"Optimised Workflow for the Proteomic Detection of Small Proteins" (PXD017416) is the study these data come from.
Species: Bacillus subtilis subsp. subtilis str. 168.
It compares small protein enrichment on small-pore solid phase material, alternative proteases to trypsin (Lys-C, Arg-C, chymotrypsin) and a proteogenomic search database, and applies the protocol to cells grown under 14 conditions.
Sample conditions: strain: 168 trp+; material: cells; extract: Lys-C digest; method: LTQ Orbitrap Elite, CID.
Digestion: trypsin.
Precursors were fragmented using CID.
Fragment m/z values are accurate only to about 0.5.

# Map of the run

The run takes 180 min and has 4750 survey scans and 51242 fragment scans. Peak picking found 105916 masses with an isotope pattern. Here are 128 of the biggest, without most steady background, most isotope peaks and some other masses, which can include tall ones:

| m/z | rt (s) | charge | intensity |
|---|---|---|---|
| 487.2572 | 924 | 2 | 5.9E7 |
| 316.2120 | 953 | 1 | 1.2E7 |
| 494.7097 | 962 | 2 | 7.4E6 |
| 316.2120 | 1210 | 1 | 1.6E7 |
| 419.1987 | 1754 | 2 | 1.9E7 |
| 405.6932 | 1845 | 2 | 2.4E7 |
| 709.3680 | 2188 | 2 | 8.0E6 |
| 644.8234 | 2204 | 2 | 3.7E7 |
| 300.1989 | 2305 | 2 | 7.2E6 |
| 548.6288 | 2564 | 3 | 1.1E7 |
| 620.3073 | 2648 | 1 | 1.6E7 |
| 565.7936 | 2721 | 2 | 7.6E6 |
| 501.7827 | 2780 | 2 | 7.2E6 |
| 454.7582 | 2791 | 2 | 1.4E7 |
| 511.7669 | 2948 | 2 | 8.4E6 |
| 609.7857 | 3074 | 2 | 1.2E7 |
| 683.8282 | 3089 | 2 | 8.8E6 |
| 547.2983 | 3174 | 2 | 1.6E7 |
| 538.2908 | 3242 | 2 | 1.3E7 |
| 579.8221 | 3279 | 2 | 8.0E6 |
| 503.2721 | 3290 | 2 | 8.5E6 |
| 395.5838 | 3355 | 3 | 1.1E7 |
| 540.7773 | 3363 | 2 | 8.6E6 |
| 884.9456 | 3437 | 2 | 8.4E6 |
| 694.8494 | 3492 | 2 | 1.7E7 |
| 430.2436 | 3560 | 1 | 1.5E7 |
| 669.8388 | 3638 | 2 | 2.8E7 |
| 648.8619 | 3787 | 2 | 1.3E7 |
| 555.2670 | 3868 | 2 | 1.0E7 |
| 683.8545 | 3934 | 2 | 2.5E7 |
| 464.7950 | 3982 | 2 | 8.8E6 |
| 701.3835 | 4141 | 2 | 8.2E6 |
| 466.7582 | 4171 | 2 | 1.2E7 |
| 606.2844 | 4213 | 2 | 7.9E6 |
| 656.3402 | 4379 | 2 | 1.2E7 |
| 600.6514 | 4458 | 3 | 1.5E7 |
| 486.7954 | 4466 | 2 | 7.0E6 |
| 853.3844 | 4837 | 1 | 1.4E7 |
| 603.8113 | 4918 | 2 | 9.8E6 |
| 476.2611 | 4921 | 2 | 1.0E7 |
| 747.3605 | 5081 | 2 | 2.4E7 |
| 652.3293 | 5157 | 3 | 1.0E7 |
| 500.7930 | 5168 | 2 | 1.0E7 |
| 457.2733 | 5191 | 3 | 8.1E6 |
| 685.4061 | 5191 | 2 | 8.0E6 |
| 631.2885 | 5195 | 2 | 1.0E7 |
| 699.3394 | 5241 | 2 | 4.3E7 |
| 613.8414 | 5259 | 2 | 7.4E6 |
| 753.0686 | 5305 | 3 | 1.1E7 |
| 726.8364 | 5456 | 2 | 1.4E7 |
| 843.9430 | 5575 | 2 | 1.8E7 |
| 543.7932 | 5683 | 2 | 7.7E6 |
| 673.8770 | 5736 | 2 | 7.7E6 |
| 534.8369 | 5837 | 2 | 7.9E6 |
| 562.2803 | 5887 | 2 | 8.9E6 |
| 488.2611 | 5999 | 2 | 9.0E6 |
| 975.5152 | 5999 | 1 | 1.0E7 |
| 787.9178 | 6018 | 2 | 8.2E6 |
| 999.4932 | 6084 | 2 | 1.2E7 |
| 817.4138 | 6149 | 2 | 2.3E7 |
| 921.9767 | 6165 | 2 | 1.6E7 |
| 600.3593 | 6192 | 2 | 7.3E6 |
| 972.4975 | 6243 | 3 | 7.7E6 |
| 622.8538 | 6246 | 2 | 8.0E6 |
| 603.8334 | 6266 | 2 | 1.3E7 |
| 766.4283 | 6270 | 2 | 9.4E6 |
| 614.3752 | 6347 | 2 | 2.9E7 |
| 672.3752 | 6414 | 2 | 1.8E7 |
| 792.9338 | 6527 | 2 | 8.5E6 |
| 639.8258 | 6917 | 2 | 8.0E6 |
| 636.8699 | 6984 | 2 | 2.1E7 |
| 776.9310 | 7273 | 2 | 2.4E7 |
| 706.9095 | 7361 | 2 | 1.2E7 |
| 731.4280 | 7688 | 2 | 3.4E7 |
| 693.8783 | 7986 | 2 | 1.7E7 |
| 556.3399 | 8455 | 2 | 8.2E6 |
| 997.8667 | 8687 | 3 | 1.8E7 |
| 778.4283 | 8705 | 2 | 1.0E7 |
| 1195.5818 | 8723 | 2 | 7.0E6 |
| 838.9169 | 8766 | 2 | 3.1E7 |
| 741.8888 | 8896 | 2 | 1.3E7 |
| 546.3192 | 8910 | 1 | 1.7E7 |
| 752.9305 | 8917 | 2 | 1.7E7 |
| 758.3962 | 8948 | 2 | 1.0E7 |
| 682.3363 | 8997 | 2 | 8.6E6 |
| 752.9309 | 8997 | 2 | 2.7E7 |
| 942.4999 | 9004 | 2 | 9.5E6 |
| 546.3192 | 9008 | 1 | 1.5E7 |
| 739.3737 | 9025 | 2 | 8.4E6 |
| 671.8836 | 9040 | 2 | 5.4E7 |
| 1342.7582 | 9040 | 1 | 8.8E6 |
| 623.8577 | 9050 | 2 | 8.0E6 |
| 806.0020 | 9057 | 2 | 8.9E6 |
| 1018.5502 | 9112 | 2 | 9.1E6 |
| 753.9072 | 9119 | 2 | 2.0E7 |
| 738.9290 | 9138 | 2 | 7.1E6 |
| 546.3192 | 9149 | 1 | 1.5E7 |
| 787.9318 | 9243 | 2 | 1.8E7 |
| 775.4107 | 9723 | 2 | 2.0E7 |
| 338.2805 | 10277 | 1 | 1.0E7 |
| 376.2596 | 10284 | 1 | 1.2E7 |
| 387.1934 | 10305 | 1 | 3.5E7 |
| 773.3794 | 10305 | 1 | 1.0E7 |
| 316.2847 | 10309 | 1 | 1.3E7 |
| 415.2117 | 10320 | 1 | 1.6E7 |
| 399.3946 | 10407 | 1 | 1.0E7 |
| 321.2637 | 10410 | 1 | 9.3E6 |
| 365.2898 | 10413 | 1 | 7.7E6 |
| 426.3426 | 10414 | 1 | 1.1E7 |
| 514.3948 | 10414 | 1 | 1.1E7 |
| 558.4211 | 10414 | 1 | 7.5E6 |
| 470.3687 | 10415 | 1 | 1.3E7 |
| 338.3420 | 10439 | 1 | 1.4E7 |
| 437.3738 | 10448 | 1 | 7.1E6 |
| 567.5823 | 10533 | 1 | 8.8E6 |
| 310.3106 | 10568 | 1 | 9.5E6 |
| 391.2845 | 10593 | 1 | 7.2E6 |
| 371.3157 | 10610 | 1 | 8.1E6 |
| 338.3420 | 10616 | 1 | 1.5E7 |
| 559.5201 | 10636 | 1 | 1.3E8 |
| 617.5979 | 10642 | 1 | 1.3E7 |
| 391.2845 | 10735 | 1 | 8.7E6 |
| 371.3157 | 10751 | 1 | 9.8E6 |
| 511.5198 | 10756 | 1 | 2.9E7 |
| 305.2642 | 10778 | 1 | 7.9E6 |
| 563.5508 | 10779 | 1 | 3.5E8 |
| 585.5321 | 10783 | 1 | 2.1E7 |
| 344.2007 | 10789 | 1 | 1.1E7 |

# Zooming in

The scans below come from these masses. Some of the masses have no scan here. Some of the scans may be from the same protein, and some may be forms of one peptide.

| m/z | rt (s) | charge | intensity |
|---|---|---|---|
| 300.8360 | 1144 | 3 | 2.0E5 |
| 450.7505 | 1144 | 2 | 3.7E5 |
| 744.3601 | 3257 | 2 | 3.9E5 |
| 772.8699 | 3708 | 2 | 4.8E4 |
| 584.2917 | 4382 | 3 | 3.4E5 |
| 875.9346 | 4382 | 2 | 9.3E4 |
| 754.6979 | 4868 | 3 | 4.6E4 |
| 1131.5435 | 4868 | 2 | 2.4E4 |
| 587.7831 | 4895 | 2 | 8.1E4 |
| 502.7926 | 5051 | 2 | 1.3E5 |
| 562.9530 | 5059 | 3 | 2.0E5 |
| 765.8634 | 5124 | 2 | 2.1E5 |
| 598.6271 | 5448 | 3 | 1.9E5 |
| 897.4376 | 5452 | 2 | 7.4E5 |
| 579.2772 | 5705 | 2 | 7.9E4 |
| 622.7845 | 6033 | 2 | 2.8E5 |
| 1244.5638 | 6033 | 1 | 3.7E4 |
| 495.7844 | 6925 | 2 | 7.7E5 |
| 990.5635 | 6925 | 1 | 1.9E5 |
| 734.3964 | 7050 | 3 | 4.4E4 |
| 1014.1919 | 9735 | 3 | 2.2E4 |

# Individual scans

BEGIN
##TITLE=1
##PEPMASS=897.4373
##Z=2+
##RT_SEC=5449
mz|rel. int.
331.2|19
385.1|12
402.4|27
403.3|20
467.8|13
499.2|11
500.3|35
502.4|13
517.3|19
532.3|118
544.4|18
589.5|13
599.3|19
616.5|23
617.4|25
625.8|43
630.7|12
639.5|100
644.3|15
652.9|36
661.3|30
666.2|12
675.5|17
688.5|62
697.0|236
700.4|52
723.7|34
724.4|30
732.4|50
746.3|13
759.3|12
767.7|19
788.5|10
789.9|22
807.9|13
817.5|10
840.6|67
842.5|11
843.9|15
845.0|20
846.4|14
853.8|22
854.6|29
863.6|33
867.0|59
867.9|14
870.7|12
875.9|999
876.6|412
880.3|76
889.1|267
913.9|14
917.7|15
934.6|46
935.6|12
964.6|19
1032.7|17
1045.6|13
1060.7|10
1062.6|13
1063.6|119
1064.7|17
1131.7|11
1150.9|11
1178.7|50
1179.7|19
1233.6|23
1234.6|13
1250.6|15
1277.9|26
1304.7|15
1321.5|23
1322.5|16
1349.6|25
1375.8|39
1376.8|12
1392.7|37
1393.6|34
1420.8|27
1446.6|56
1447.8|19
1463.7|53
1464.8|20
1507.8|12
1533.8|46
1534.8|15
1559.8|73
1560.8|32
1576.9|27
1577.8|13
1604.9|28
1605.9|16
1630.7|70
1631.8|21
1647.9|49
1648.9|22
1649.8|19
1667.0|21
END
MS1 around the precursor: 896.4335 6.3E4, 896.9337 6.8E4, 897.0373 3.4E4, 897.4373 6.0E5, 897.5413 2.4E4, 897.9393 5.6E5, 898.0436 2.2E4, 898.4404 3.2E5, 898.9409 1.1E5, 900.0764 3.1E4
Peptide: (carb)-ATADDVDEAYRAAALAK - 85%
Source protein: Benzaldehyde dehydrogenase YfmT (yfmT, O06478)
Identified fragments:
- 402.4: y4+
- 500.3: b5-NH3+
- 532.3: y10++
- 639.5: y12++
- 697.0: y13++ or b13++
- 700.4: y7+
- 789.9: y15++
- 840.6: y16++
- 863.6: y8+
- 934.6: y9+
- 935.6: y9+ M+1
- 1063.6: y10+
- 1064.7: y10+ M+1
- 1178.7: y11+
- 1179.7: y11+ M+1
- 1233.6: b11-NH3+
- 1234.6: b11-NH3+ M+1
- 1321.5: b12+
- 1322.5: b12+ M+1
- 1392.7: b13+
- 1393.6: b13+ M+1
- 1446.6: b14-NH3+
- 1447.8: b14-NH3+ M+1
- 1463.7: b14+
- 1464.8: b14+ M+1
- 1559.8: b15-NH3+
- 1576.9: b15+
- 1577.8: b15+ M+1
- 1630.7: b16-NH3+
- 1631.8: b16-NH3+ M+1
- 1647.9: b16+
- 1648.9: b16+ M+1

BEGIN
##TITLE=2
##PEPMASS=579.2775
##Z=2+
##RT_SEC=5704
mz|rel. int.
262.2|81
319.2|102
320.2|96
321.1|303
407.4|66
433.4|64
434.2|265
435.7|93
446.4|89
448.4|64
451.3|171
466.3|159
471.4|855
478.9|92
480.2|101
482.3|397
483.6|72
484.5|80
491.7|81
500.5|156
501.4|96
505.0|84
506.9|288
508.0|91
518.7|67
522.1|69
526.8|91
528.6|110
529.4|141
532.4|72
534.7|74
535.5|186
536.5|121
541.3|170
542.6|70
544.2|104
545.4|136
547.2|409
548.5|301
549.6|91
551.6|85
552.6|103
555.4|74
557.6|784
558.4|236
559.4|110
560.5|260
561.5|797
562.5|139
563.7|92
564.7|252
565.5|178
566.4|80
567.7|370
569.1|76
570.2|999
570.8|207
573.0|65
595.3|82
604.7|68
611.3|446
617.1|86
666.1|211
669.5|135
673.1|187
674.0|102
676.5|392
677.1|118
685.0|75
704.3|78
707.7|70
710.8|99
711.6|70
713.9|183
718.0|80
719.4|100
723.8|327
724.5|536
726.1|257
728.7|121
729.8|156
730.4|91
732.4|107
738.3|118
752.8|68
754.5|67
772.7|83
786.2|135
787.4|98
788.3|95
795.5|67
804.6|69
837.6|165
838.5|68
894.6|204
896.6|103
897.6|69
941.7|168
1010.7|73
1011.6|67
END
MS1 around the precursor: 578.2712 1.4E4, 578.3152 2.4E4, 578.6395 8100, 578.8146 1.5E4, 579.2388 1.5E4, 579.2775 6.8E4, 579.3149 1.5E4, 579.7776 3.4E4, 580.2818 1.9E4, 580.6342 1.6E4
Peptide: (carb)-GYGLIEGYDK - 90%
Source protein: Cell shape-determining protein MreC (mreC, Q01466)
Identified fragments:
- 262.2: y2+
- 321.1: b3+
- 407.4: y3-H2O+
- 434.2: b4+
- 482.3: y4+
- 529.4: b5-H2O+ or y9++
- 547.2: b5+
- 570.2: precursor-H2O++
- 611.3: y5+
- 676.5: b6+
- 724.5: y6+
- 837.6: y7+
- 838.5: y7+ M+1
- 894.6: y8+
- 896.6: b8+
- 897.6: b8+ M+1

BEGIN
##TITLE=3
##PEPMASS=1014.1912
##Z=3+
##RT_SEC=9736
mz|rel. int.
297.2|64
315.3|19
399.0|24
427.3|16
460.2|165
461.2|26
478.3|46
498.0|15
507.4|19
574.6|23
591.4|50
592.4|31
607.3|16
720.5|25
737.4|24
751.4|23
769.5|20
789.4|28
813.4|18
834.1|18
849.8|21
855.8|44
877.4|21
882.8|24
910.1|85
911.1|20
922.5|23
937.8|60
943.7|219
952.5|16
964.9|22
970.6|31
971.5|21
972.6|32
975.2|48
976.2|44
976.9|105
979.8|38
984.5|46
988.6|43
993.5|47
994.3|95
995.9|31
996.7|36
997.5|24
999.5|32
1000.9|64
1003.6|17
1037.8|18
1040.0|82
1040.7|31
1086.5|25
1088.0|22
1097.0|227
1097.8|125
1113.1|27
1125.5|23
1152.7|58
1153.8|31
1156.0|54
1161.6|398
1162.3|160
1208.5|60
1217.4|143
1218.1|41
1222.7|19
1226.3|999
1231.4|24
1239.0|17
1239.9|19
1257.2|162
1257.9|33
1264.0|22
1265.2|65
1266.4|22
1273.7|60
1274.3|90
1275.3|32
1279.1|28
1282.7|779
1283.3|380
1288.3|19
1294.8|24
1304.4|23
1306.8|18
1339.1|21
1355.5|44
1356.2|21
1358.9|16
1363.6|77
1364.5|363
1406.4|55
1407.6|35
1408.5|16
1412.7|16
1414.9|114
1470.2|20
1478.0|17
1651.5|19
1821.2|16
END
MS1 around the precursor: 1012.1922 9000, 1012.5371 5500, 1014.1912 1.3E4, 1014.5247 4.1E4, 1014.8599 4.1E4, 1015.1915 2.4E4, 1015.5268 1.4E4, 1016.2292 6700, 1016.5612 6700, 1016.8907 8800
Peptide: (carb)-AVTYIEENEEAIIYLIMEELGGTRLK - 20%; (carb)-AVTYIEENEEAIIYLIMEEIGGTRLK - 20%
Leucine and isoleucine cannot be told apart here.
Source protein: Benzaldehyde dehydrogenase YfmT (yfmT, O06478), if the peptide is right
Identified fragments (best match):
- 297.2: b3-H2O+
- 460.2: b4-H2O+
- 461.2: b4-H2O+ M+1
- 478.3: b4+
- 591.4: b5+
- 720.5: b6+
- 975.2: y17++
- 984.5: y9-H2O+
- 1040.0: y18++
- 1097.0: y19++
- 1161.6: y20++
- 1363.6: y23++

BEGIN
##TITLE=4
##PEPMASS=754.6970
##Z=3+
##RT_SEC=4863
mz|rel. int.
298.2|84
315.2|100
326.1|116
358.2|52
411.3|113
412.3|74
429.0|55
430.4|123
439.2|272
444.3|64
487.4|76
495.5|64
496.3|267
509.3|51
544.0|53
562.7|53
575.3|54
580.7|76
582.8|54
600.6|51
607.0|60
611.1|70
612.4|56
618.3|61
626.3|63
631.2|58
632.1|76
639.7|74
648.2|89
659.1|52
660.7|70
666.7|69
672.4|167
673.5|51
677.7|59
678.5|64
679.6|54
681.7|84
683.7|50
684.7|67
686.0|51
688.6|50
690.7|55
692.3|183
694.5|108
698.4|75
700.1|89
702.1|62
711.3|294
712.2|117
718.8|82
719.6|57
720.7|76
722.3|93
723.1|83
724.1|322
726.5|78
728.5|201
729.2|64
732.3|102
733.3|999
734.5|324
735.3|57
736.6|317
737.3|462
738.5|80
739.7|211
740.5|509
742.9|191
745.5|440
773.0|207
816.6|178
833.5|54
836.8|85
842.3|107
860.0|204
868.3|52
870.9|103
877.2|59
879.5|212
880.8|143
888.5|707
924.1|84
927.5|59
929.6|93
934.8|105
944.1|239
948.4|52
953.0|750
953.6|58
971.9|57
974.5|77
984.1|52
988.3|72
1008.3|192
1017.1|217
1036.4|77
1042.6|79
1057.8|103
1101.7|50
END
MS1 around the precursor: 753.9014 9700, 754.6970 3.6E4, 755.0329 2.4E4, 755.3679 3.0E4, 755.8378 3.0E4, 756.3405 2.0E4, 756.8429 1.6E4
Peptide: (carb)-WQEGSSPNVLENKNPYTQK - 85%
Source protein: Benzaldehyde dehydrogenase YfmT (yfmT, O06478)
Identified fragments:
- 631.2: b5+
- 724.1: y12++
- 732.3: y6-H2O+
- 773.0: y13++
- 816.6: y14++
- 860.0: y15++
- 888.5: y16++
- 929.6: b8+
- 944.1: b16++ or y17-H2O++
- 953.0: y17++
- 974.5: y8-H2O+
- 1017.1: y18++

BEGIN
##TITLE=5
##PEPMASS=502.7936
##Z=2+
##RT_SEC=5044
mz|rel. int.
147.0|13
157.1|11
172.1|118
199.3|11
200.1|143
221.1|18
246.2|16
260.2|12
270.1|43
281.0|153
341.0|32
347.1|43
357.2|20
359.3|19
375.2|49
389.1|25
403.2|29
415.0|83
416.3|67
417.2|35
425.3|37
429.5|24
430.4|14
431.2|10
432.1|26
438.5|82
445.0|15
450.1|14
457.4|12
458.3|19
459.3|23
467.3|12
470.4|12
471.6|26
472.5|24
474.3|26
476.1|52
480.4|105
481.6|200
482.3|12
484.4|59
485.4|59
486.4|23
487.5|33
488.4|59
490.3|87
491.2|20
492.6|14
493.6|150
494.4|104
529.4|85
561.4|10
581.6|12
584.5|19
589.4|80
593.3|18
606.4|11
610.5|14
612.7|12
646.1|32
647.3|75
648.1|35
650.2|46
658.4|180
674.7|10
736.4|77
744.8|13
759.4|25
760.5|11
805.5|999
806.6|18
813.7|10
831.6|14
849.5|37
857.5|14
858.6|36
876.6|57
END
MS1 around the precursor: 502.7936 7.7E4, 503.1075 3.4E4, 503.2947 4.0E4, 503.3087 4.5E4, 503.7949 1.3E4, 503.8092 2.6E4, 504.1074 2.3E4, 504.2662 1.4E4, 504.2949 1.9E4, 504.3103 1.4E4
Peptide: (cam)-AAFEIGLVK - 80%
Source protein: Benzaldehyde dehydrogenase YfmT (yfmT, O06478), if the peptide is right
Identified fragments:
- 172.1: a2+
- 200.1: b2+
- 347.1: b3+
- 416.3: y4+
- 476.1: b4+
- 493.6: precursor-H2O++
- 529.4: y5+
- 589.4: b5+
- 658.4: y6+
- 759.4: b7+
- 760.5: b7+ M+1
- 805.5: y7+
- 806.6: y7+ M+1
- 876.6: y8+

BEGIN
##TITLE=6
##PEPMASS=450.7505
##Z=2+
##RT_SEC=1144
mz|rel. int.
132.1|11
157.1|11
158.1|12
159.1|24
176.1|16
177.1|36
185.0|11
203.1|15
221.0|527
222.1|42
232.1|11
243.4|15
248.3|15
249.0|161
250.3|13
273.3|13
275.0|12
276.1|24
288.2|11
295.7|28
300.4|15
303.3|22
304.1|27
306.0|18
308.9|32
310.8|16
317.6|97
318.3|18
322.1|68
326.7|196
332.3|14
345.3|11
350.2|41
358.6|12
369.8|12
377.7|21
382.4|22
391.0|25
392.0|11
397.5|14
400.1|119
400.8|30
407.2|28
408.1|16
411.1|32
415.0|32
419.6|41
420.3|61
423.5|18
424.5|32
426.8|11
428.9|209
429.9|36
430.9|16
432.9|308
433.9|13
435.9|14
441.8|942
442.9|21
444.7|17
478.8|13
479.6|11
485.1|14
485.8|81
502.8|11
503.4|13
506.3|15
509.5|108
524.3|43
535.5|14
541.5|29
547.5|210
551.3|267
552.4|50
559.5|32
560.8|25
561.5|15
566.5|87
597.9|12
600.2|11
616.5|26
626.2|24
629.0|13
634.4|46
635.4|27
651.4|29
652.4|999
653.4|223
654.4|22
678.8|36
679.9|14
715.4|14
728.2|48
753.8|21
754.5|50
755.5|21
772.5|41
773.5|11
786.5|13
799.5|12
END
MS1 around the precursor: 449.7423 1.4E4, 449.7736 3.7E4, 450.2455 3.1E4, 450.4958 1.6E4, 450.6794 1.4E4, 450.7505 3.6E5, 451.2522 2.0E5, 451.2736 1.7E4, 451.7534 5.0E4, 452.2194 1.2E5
Peptide: TFTTFRK - 85%
Source protein: Benzaldehyde dehydrogenase YfmT (yfmT, O06478)
Identified fragments:
- 221.0: a2+
- 249.0: b2+
- 303.3: y2+
- 317.6: y5-H2O++
- 322.1: a3+
- 326.7: y5++
- 350.2: b3+
- 400.1: y6++
- 441.8: precursor-H2O++
- 551.3: y4+
- 552.4: y4+ M+1
- 634.4: y5-H2O+
- 652.4: y5+
- 653.4: y5+ M+1
- 754.5: b6+
- 755.5: b6+ M+1

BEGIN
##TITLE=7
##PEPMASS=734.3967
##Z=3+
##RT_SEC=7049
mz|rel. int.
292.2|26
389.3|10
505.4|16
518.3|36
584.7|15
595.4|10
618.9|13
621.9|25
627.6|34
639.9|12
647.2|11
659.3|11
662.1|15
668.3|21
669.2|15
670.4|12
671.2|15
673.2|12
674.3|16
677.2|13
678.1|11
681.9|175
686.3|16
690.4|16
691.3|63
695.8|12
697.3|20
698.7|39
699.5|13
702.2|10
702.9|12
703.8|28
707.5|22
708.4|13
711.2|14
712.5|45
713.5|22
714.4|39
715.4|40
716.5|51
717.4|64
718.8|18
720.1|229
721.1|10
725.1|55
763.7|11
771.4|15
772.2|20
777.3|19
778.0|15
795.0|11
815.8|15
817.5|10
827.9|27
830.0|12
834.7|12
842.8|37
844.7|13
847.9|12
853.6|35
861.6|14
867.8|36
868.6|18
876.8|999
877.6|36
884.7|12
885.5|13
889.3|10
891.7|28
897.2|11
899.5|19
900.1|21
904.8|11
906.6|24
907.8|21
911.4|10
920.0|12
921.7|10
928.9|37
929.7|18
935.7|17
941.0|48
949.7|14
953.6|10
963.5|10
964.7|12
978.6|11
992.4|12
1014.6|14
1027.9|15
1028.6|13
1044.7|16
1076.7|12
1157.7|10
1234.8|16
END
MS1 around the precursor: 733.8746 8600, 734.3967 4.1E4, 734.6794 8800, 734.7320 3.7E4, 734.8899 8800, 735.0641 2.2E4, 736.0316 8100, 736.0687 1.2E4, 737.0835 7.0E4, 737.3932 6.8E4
Peptide: (carb)-DYKPILATVIARSPDNWAK - 80%
Source protein: Cell shape-determining protein MreC (mreC, Q01466), if the peptide is right
Identified fragments:
- 518.3: y4+
- 627.6: y17+++
- 681.9: y18+++
- 827.9: y15++
- 842.8: b15++
- 876.8: y16++

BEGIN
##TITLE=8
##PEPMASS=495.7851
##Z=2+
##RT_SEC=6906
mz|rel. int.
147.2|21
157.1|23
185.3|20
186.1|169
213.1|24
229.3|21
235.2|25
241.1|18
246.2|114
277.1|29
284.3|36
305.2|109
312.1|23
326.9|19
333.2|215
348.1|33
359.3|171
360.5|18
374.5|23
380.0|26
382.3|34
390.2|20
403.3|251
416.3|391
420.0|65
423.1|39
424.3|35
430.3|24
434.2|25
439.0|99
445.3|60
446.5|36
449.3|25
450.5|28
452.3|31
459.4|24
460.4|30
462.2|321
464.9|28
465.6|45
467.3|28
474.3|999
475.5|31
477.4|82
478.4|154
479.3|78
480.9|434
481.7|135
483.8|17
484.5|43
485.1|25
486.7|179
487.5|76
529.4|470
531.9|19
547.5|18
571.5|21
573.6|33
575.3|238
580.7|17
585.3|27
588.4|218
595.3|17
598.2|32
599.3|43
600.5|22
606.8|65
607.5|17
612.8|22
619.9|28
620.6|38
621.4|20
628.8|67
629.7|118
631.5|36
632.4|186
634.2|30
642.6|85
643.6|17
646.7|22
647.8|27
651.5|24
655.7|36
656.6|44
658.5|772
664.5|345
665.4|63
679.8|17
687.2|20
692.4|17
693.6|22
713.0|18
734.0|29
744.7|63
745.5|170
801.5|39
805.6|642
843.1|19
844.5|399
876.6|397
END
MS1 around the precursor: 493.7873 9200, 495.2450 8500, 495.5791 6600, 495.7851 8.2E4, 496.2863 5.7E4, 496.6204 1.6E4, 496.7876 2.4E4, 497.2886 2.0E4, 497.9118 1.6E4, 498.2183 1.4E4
Peptide: (carb)-AAFEIGLVK - 90%
Source protein: Benzaldehyde dehydrogenase YfmT (yfmT, O06478)
Identified fragments:
- 147.2: y1+
- 186.1: b2+
- 246.2: y2+
- 305.2: a3+
- 333.2: b3+
- 359.3: y3+
- 403.3: y7++
- 416.3: y4+
- 439.0: y8++
- 462.2: b4+
- 486.7: precursor-H2O++
- 529.4: y5+
- 575.3: b5+
- 632.4: b6+
- 658.5: y6+
- 745.5: b7+
- 805.6: y7+
- 844.5: b8+
- 876.6: y8+

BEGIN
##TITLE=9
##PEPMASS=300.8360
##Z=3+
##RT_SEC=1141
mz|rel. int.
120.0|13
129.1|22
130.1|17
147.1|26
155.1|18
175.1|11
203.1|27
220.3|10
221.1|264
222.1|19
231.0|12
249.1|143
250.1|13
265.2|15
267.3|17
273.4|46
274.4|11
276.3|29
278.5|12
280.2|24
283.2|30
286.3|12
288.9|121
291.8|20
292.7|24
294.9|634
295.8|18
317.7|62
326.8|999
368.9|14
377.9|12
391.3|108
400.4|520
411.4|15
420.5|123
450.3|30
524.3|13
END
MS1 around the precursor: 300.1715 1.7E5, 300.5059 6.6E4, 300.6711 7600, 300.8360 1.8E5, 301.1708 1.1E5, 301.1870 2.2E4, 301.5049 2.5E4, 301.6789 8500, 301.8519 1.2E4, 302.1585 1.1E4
Same neutral mass as scan 6, at another charge and at about the same time. Recurring here: that scan's b2+, y5++ and y6++.
Peptide: TFTTFRK - 99%
Source protein: Benzaldehyde dehydrogenase YfmT (yfmT, O06478)
Identified fragments:
- 129.1: y1-H2O+
- 147.1: y1+
- 221.1: a2+
- 249.1: b2+
- 276.3: y4++
- 294.9: precursor-H2O+++
- 317.7: y5-H2O++
- 326.8: y5++
- 391.3: y6-H2O++
- 400.4: y6++
- 450.3: y3+

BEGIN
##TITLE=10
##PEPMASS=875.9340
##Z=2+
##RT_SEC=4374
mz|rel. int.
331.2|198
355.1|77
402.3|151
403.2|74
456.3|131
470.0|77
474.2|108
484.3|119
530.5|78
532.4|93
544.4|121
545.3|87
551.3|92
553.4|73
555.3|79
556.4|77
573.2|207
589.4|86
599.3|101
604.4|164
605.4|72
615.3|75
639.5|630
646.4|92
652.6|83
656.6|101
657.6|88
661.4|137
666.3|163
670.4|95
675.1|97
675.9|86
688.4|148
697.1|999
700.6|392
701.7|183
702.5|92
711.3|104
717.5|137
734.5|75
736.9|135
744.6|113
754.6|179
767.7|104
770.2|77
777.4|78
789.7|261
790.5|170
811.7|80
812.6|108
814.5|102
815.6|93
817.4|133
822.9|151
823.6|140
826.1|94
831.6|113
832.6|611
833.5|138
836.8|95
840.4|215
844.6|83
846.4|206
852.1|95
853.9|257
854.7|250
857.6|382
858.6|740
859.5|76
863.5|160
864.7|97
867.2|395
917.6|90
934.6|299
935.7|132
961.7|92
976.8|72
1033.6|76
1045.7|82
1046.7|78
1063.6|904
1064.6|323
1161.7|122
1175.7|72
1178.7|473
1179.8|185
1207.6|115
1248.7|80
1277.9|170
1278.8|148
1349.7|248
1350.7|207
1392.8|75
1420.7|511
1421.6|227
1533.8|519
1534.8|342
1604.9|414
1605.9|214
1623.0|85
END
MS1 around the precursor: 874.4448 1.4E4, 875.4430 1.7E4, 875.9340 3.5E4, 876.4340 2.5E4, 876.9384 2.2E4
Relative to scan 1, the neutral mass is about 43.01 Da lighter. Shared peaks include that scan's y4+, y7+, y8+, y9+, y10+, y10++, y11+ and y12++. Moved by the same mass: scan 1's b13+ to 1349.7, b14+ to 1420.7, b15+ to 1533.8, b16+ to 1604.9.
Peptide: ATADDVDEAYRAAALAK - 99%
Source protein: Benzaldehyde dehydrogenase YfmT (yfmT, O06478)
Identified fragments:
- 331.2: y3+ or a4+
- 402.3: y4+
- 456.3: b5-H2O+ or y5-NH3+
- 474.2: b5+
- 532.4: y10++
- 544.4: y6+
- 555.3: b6-H2O+
- 573.2: b6+
- 639.5: y12++
- 670.4: b7-H2O+
- 688.4: b7+
- 697.1: y13++
- 700.6: y7+
- 701.7: y7+ M+1
- 754.6: y14++
- 817.4: b8+
- 863.5: y8+
- 864.7: y8+ M+1
- 867.2: precursor-H2O++
- 917.6: y9-NH3+
- 934.6: y9+
- 935.7: y9+ M+1
- 1033.6: b10-H2O+
- 1063.6: y10+
- 1064.6: y10+ M+1
- 1161.7: y11-NH3+
- 1178.7: y11+
- 1179.8: y11+ M+1
- 1207.6: b11+
- 1277.9: y12+
- 1278.8: y12+ M+1
- 1349.7: b13+
- 1350.7: b13+ M+1
- 1420.7: b14+
- 1421.6: b14+ M+1
- 1533.8: b15+
- 1534.8: b15+ M+1
- 1604.9: b16+
- 1605.9: b16+ M+1

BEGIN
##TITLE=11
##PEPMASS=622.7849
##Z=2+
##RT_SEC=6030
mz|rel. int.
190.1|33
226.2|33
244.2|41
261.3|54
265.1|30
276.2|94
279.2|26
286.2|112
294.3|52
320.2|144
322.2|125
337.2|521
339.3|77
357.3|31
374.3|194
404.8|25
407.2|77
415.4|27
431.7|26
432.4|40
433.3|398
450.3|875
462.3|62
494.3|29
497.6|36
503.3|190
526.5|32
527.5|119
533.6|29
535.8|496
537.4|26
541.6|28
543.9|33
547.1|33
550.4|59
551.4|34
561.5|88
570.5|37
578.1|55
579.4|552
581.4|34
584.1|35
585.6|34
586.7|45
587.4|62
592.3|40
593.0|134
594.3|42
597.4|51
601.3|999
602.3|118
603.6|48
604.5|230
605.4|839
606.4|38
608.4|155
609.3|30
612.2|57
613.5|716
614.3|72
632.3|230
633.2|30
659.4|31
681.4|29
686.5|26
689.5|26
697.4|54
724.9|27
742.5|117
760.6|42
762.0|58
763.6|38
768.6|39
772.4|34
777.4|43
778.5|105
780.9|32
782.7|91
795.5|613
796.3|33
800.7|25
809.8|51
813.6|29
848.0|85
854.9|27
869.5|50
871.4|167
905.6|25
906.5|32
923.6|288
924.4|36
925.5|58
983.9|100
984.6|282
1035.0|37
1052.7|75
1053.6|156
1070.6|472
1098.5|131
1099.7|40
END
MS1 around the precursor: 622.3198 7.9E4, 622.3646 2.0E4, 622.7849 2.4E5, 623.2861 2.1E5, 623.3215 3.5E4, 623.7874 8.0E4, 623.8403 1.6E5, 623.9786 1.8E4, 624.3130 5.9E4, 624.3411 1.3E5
Peptide: (carb)-MFQYEELNK - 90%
Source protein: Benzaldehyde dehydrogenase YfmT (yfmT, O06478)
Identified fragments:
- 244.2: y2-NH3+
- 261.3: y2+
- 322.2: b2+
- 357.3: y3-NH3+
- 374.3: y3+
- 433.3: b3-NH3+
- 450.3: b3+
- 503.3: y4+
- 535.8: y8++
- 632.3: y5+
- 633.2: y5+ M+1
- 742.5: b5+
- 777.4: y6-H2O+
- 795.5: y6+
- 796.3: y6+ M+1
- 871.4: b6+
- 905.6: y7-H2O+
- 906.5: y7-NH3+
- 923.6: y7+
- 924.4: y7+ M+1
- 1053.6: y8-NH3+
- 1070.6: y8+
- 1098.5: b8+
- 1099.7: b8+ M+1

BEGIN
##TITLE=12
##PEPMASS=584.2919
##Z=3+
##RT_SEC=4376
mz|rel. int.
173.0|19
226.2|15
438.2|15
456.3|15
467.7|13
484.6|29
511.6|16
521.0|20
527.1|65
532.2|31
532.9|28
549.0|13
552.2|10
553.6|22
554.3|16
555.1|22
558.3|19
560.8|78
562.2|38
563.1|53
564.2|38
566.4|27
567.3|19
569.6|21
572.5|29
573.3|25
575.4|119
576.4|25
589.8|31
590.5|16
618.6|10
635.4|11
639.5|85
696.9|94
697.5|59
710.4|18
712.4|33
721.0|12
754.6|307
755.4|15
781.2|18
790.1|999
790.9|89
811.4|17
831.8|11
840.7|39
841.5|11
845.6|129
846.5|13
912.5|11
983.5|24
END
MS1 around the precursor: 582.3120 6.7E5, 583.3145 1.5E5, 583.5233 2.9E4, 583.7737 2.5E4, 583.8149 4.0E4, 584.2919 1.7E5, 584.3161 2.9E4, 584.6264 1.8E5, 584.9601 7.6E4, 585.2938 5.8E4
Same neutral mass as scan 10, in a different charge state and at about the same time. Recurring here: scan 10's y10++, y12++, y13++ and y14++.
Peptide: ATADDVDEAYRAAALAK - 99%
Source protein: Benzaldehyde dehydrogenase YfmT (yfmT, O06478)
Identified fragments:
- 532.2: y10++
- 560.8: y16+++
- 589.8: y11++
- 639.5: y12++
- 696.9: y13++
- 754.6: y14++
- 790.1: y15++
- 840.7: y16++

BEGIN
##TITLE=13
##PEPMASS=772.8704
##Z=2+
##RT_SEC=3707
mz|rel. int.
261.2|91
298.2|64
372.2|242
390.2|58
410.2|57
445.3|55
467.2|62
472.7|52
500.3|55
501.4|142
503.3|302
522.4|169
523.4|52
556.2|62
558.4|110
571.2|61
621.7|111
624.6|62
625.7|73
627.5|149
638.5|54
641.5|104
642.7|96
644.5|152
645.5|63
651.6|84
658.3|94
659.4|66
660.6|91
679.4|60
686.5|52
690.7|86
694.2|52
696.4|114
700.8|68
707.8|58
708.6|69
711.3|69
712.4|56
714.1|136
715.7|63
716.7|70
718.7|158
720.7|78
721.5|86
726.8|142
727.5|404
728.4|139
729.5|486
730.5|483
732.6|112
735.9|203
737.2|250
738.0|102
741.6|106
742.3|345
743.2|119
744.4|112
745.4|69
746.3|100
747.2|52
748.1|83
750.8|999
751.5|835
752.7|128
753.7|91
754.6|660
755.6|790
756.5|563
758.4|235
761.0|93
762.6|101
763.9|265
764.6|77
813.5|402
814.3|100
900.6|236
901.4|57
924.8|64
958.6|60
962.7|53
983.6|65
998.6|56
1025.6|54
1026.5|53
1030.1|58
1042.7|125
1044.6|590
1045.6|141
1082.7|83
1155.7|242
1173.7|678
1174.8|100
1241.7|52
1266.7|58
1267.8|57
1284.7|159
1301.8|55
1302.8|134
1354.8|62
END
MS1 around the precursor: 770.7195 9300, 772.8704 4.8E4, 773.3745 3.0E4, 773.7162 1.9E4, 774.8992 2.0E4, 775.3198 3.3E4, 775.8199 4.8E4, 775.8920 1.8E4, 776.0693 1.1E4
Peptide: (cam)-WQEGSSPNVLENK - 90%
Source protein: Benzaldehyde dehydrogenase YfmT (yfmT, O06478)
Identified fragments:
- 261.2: y2+
- 372.2: b2+
- 390.2: y3+
- 501.4: b3+
- 503.3: y4+
- 558.4: b4+
- 651.6: y12++
- 763.9: precursor-H2O++
- 813.5: y7+
- 814.3: y7+ M+1
- 900.6: y8+
- 1025.6: b9-NH3+
- 1042.7: b9+
- 1044.6: y10+
- 1045.6: y10+ M+1
- 1173.7: y11+
- 1174.8: y11+ M+1
- 1266.7: b11-H2O+
- 1267.8: b11-H2O+ M+1
- 1284.7: b11+
- 1301.8: y12+

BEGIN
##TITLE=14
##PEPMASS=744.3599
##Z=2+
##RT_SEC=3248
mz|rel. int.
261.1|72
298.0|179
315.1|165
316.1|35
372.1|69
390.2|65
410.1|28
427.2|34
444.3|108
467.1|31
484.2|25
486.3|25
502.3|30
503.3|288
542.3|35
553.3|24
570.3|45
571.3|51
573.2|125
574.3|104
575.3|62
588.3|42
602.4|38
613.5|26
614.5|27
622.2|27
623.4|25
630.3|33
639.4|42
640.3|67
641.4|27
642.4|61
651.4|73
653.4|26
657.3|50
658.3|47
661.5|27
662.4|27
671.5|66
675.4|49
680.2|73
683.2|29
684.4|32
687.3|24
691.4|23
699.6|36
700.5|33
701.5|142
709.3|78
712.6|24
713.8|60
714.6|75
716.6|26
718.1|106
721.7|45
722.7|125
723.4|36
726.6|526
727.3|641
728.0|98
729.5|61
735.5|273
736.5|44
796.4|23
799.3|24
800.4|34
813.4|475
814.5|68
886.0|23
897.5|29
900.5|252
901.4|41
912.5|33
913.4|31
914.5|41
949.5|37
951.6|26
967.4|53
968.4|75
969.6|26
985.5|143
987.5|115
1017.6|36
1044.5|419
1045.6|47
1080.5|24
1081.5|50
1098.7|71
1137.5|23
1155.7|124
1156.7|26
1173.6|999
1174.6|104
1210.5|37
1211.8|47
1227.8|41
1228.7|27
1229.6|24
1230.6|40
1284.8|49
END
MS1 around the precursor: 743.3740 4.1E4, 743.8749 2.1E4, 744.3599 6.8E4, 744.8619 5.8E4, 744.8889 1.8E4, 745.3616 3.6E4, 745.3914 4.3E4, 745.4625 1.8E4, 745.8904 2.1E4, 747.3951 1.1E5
Against scan 13, the neutral mass is about 57.02 Da lighter. Recurring here: that scan's y2+, y3+, y4+, y7+, y8+, y10+ and y11+. Moved by the same mass: that scan's b2+ to 315.1, b3+ to 444.3, b9+ to 985.5.
Peptide: WQEGSSPNVLENK - 99%
Source protein: Benzaldehyde dehydrogenase YfmT (yfmT, O06478)
Identified fragments:
- 261.1: y2+
- 298.0: b2-NH3+
- 315.1: b2+
- 372.1: y3-H2O+
- 390.2: y3+
- 427.2: b3-NH3+
- 444.3: b3+
- 484.2: b4-NH3+
- 486.3: y4-NH3+
- 503.3: y4+
- 570.3: b5-H2O+
- 588.3: b5+
- 602.4: y5+
- 657.3: b6-H2O+
- 675.4: b6+
- 735.5: precursor-H2O++
- 796.4: y7-NH3+
- 813.4: y7+
- 814.5: y7+ M+1
- 900.5: y8+
- 901.4: y8+ M+1
- 967.4: b9-H2O+
- 968.4: b9-NH3+
- 985.5: b9+
- 987.5: y9+
- 1044.5: y10+
- 1045.6: y10+ M+1
- 1080.5: b10-H2O+
- 1081.5: b10-NH3+
- 1155.7: y11-H2O+
- 1156.7: y11-H2O+ M+1
- 1173.6: y11+
- 1174.6: y11+ M+1
- 1210.5: b11-NH3+

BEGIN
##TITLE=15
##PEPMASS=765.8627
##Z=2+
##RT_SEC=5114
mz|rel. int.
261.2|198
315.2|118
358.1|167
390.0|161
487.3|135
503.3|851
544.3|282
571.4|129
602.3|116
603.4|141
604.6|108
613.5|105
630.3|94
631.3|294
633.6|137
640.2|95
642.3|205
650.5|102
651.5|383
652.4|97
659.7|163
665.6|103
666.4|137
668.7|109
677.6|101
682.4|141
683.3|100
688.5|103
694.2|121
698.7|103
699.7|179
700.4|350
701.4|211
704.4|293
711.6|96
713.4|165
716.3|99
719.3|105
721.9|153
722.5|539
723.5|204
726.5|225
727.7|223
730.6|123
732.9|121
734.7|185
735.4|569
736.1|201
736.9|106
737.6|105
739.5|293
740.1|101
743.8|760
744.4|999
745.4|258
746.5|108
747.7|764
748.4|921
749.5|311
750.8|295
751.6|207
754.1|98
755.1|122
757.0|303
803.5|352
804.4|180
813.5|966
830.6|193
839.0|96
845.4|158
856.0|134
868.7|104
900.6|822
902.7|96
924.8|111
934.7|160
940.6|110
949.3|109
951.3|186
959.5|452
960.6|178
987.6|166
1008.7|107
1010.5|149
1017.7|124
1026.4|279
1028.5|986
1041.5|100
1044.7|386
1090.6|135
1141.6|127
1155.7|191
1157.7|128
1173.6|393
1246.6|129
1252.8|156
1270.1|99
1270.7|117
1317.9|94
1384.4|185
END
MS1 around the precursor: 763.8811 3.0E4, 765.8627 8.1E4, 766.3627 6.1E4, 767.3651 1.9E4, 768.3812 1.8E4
Against scan 13, the neutral mass is about 14.02 Da lighter. Recurring here: that scan's y2+, y4+, y7+, y8+, y10+, y11+ and y12++. Shifted by that mass: scan 13's b2+ to 358.1, b3+ to 487.3, b4+ to 544.3, b9+ to 1028.5.
Peptide: (carb)-WQEGSSPNVLENK - 90%
Source protein: Benzaldehyde dehydrogenase YfmT (yfmT, O06478)
Identified fragments:
- 261.2: y2+
- 358.1: b2+
- 487.3: b3+
- 503.3: y4+
- 544.3: b4+
- 602.3: y5+
- 631.3: b5+
- 651.5: y12++
- 757.0: precursor-H2O++
- 813.5: y7+
- 900.6: y8+
- 987.6: y9+
- 1010.5: b9-H2O+
- 1028.5: b9+
- 1044.7: y10+
- 1141.6: b10+
- 1155.7: y11-H2O+
- 1173.6: y11+

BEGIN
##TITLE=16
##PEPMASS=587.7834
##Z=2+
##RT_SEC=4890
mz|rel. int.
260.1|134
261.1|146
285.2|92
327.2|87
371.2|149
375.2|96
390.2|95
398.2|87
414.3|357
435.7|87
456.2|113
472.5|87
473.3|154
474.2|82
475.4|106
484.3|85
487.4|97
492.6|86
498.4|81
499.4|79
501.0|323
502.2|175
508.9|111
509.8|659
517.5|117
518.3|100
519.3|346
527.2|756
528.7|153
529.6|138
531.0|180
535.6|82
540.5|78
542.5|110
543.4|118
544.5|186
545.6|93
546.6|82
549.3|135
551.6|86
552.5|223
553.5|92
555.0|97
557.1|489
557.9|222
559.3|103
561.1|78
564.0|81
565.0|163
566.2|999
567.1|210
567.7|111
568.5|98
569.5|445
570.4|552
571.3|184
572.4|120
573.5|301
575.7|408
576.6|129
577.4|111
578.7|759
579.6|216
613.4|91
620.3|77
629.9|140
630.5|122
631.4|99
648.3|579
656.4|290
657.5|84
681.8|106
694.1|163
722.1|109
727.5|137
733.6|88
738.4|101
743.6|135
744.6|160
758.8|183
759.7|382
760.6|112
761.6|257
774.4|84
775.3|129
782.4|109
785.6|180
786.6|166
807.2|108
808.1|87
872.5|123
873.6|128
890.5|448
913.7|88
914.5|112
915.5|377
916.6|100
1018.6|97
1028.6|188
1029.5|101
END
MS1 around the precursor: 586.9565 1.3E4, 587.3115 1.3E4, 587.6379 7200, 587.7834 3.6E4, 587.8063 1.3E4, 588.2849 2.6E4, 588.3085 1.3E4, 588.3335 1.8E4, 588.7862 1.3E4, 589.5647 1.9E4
Peptide: (carb)-LQELEEENK - 90%
Source protein: Cell shape-determining protein MreC (mreC, Q01466)
Identified fragments:
- 261.1: y2+
- 285.2: b2+
- 390.2: y3+
- 414.3: b3+
- 509.8: y8++
- 519.3: y4+
- 527.2: b4+
- 578.7: precursor-H2O++
- 648.3: y5+
- 656.4: b5+
- 657.5: b5+ M+1
- 761.6: y6+
- 785.6: b6+
- 890.5: y7+
- 914.5: b7+
- 1018.6: y8+
- 1028.6: b8+
- 1029.5: b8+ M+1

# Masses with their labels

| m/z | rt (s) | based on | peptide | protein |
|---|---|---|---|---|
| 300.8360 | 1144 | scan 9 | TFTTFRK | yfmT |
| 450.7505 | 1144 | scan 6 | TFTTFRK | yfmT |
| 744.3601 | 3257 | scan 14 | WQEGSSPNVLENK | yfmT |
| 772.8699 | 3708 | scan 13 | (cam)-WQEGSSPNVLENK | yfmT |
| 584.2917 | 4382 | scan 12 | ATADDVDEAYRAAALAK | yfmT |
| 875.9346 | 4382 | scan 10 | ATADDVDEAYRAAALAK | yfmT |
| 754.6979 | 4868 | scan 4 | (carb)-WQEGSSPNVLENKNPYTQK | yfmT |
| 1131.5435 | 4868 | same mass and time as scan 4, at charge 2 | (carb)-WQEGSSPNVLENKNPYTQK | yfmT |
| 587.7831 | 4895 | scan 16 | (carb)-LQELEEENK | mreC |
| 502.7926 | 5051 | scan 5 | (cam)-AAFEIGLVK (uncertain) | yfmT, if the peptide is right |
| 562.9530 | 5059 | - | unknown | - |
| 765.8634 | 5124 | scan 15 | (carb)-WQEGSSPNVLENK | yfmT |
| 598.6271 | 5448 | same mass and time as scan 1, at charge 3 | (carb)-ATADDVDEAYRAAALAK | yfmT |
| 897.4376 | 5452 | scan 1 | (carb)-ATADDVDEAYRAAALAK | yfmT |
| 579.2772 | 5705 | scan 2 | (carb)-GYGLIEGYDK | mreC |
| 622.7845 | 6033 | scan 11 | (carb)-MFQYEELNK | yfmT |
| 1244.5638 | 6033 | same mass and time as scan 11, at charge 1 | (carb)-MFQYEELNK | yfmT |
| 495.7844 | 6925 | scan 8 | (carb)-AAFEIGLVK | yfmT |
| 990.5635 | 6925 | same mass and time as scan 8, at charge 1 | (carb)-AAFEIGLVK | yfmT |
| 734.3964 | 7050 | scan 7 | (carb)-DYKPILATVIARSPDNWAK (uncertain) | mreC, if the peptide is right |
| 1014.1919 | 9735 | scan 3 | (carb)-AVTYIEENEEAIIYLIMEELGGTRLK (only a guess) | yfmT, if the peptide is right |

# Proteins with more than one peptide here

- Scans 1, 4, 6, 8, 9, 10, 11, 12, 13, 14 and 15: 6 peptides of Benzaldehyde dehydrogenase YfmT (yfmT, O06478). These scans cover residues 1-9, 16-58 and 102-110 of its 485 residues. Scans 3 and 5 may belong here too.
- Scans 2 and 16: 2 peptides of Cell shape-determining protein MreC (mreC, Q01466). These scans cover residues 89-97 and 194-203 of its 290 residues. Scan 7 may belong here too.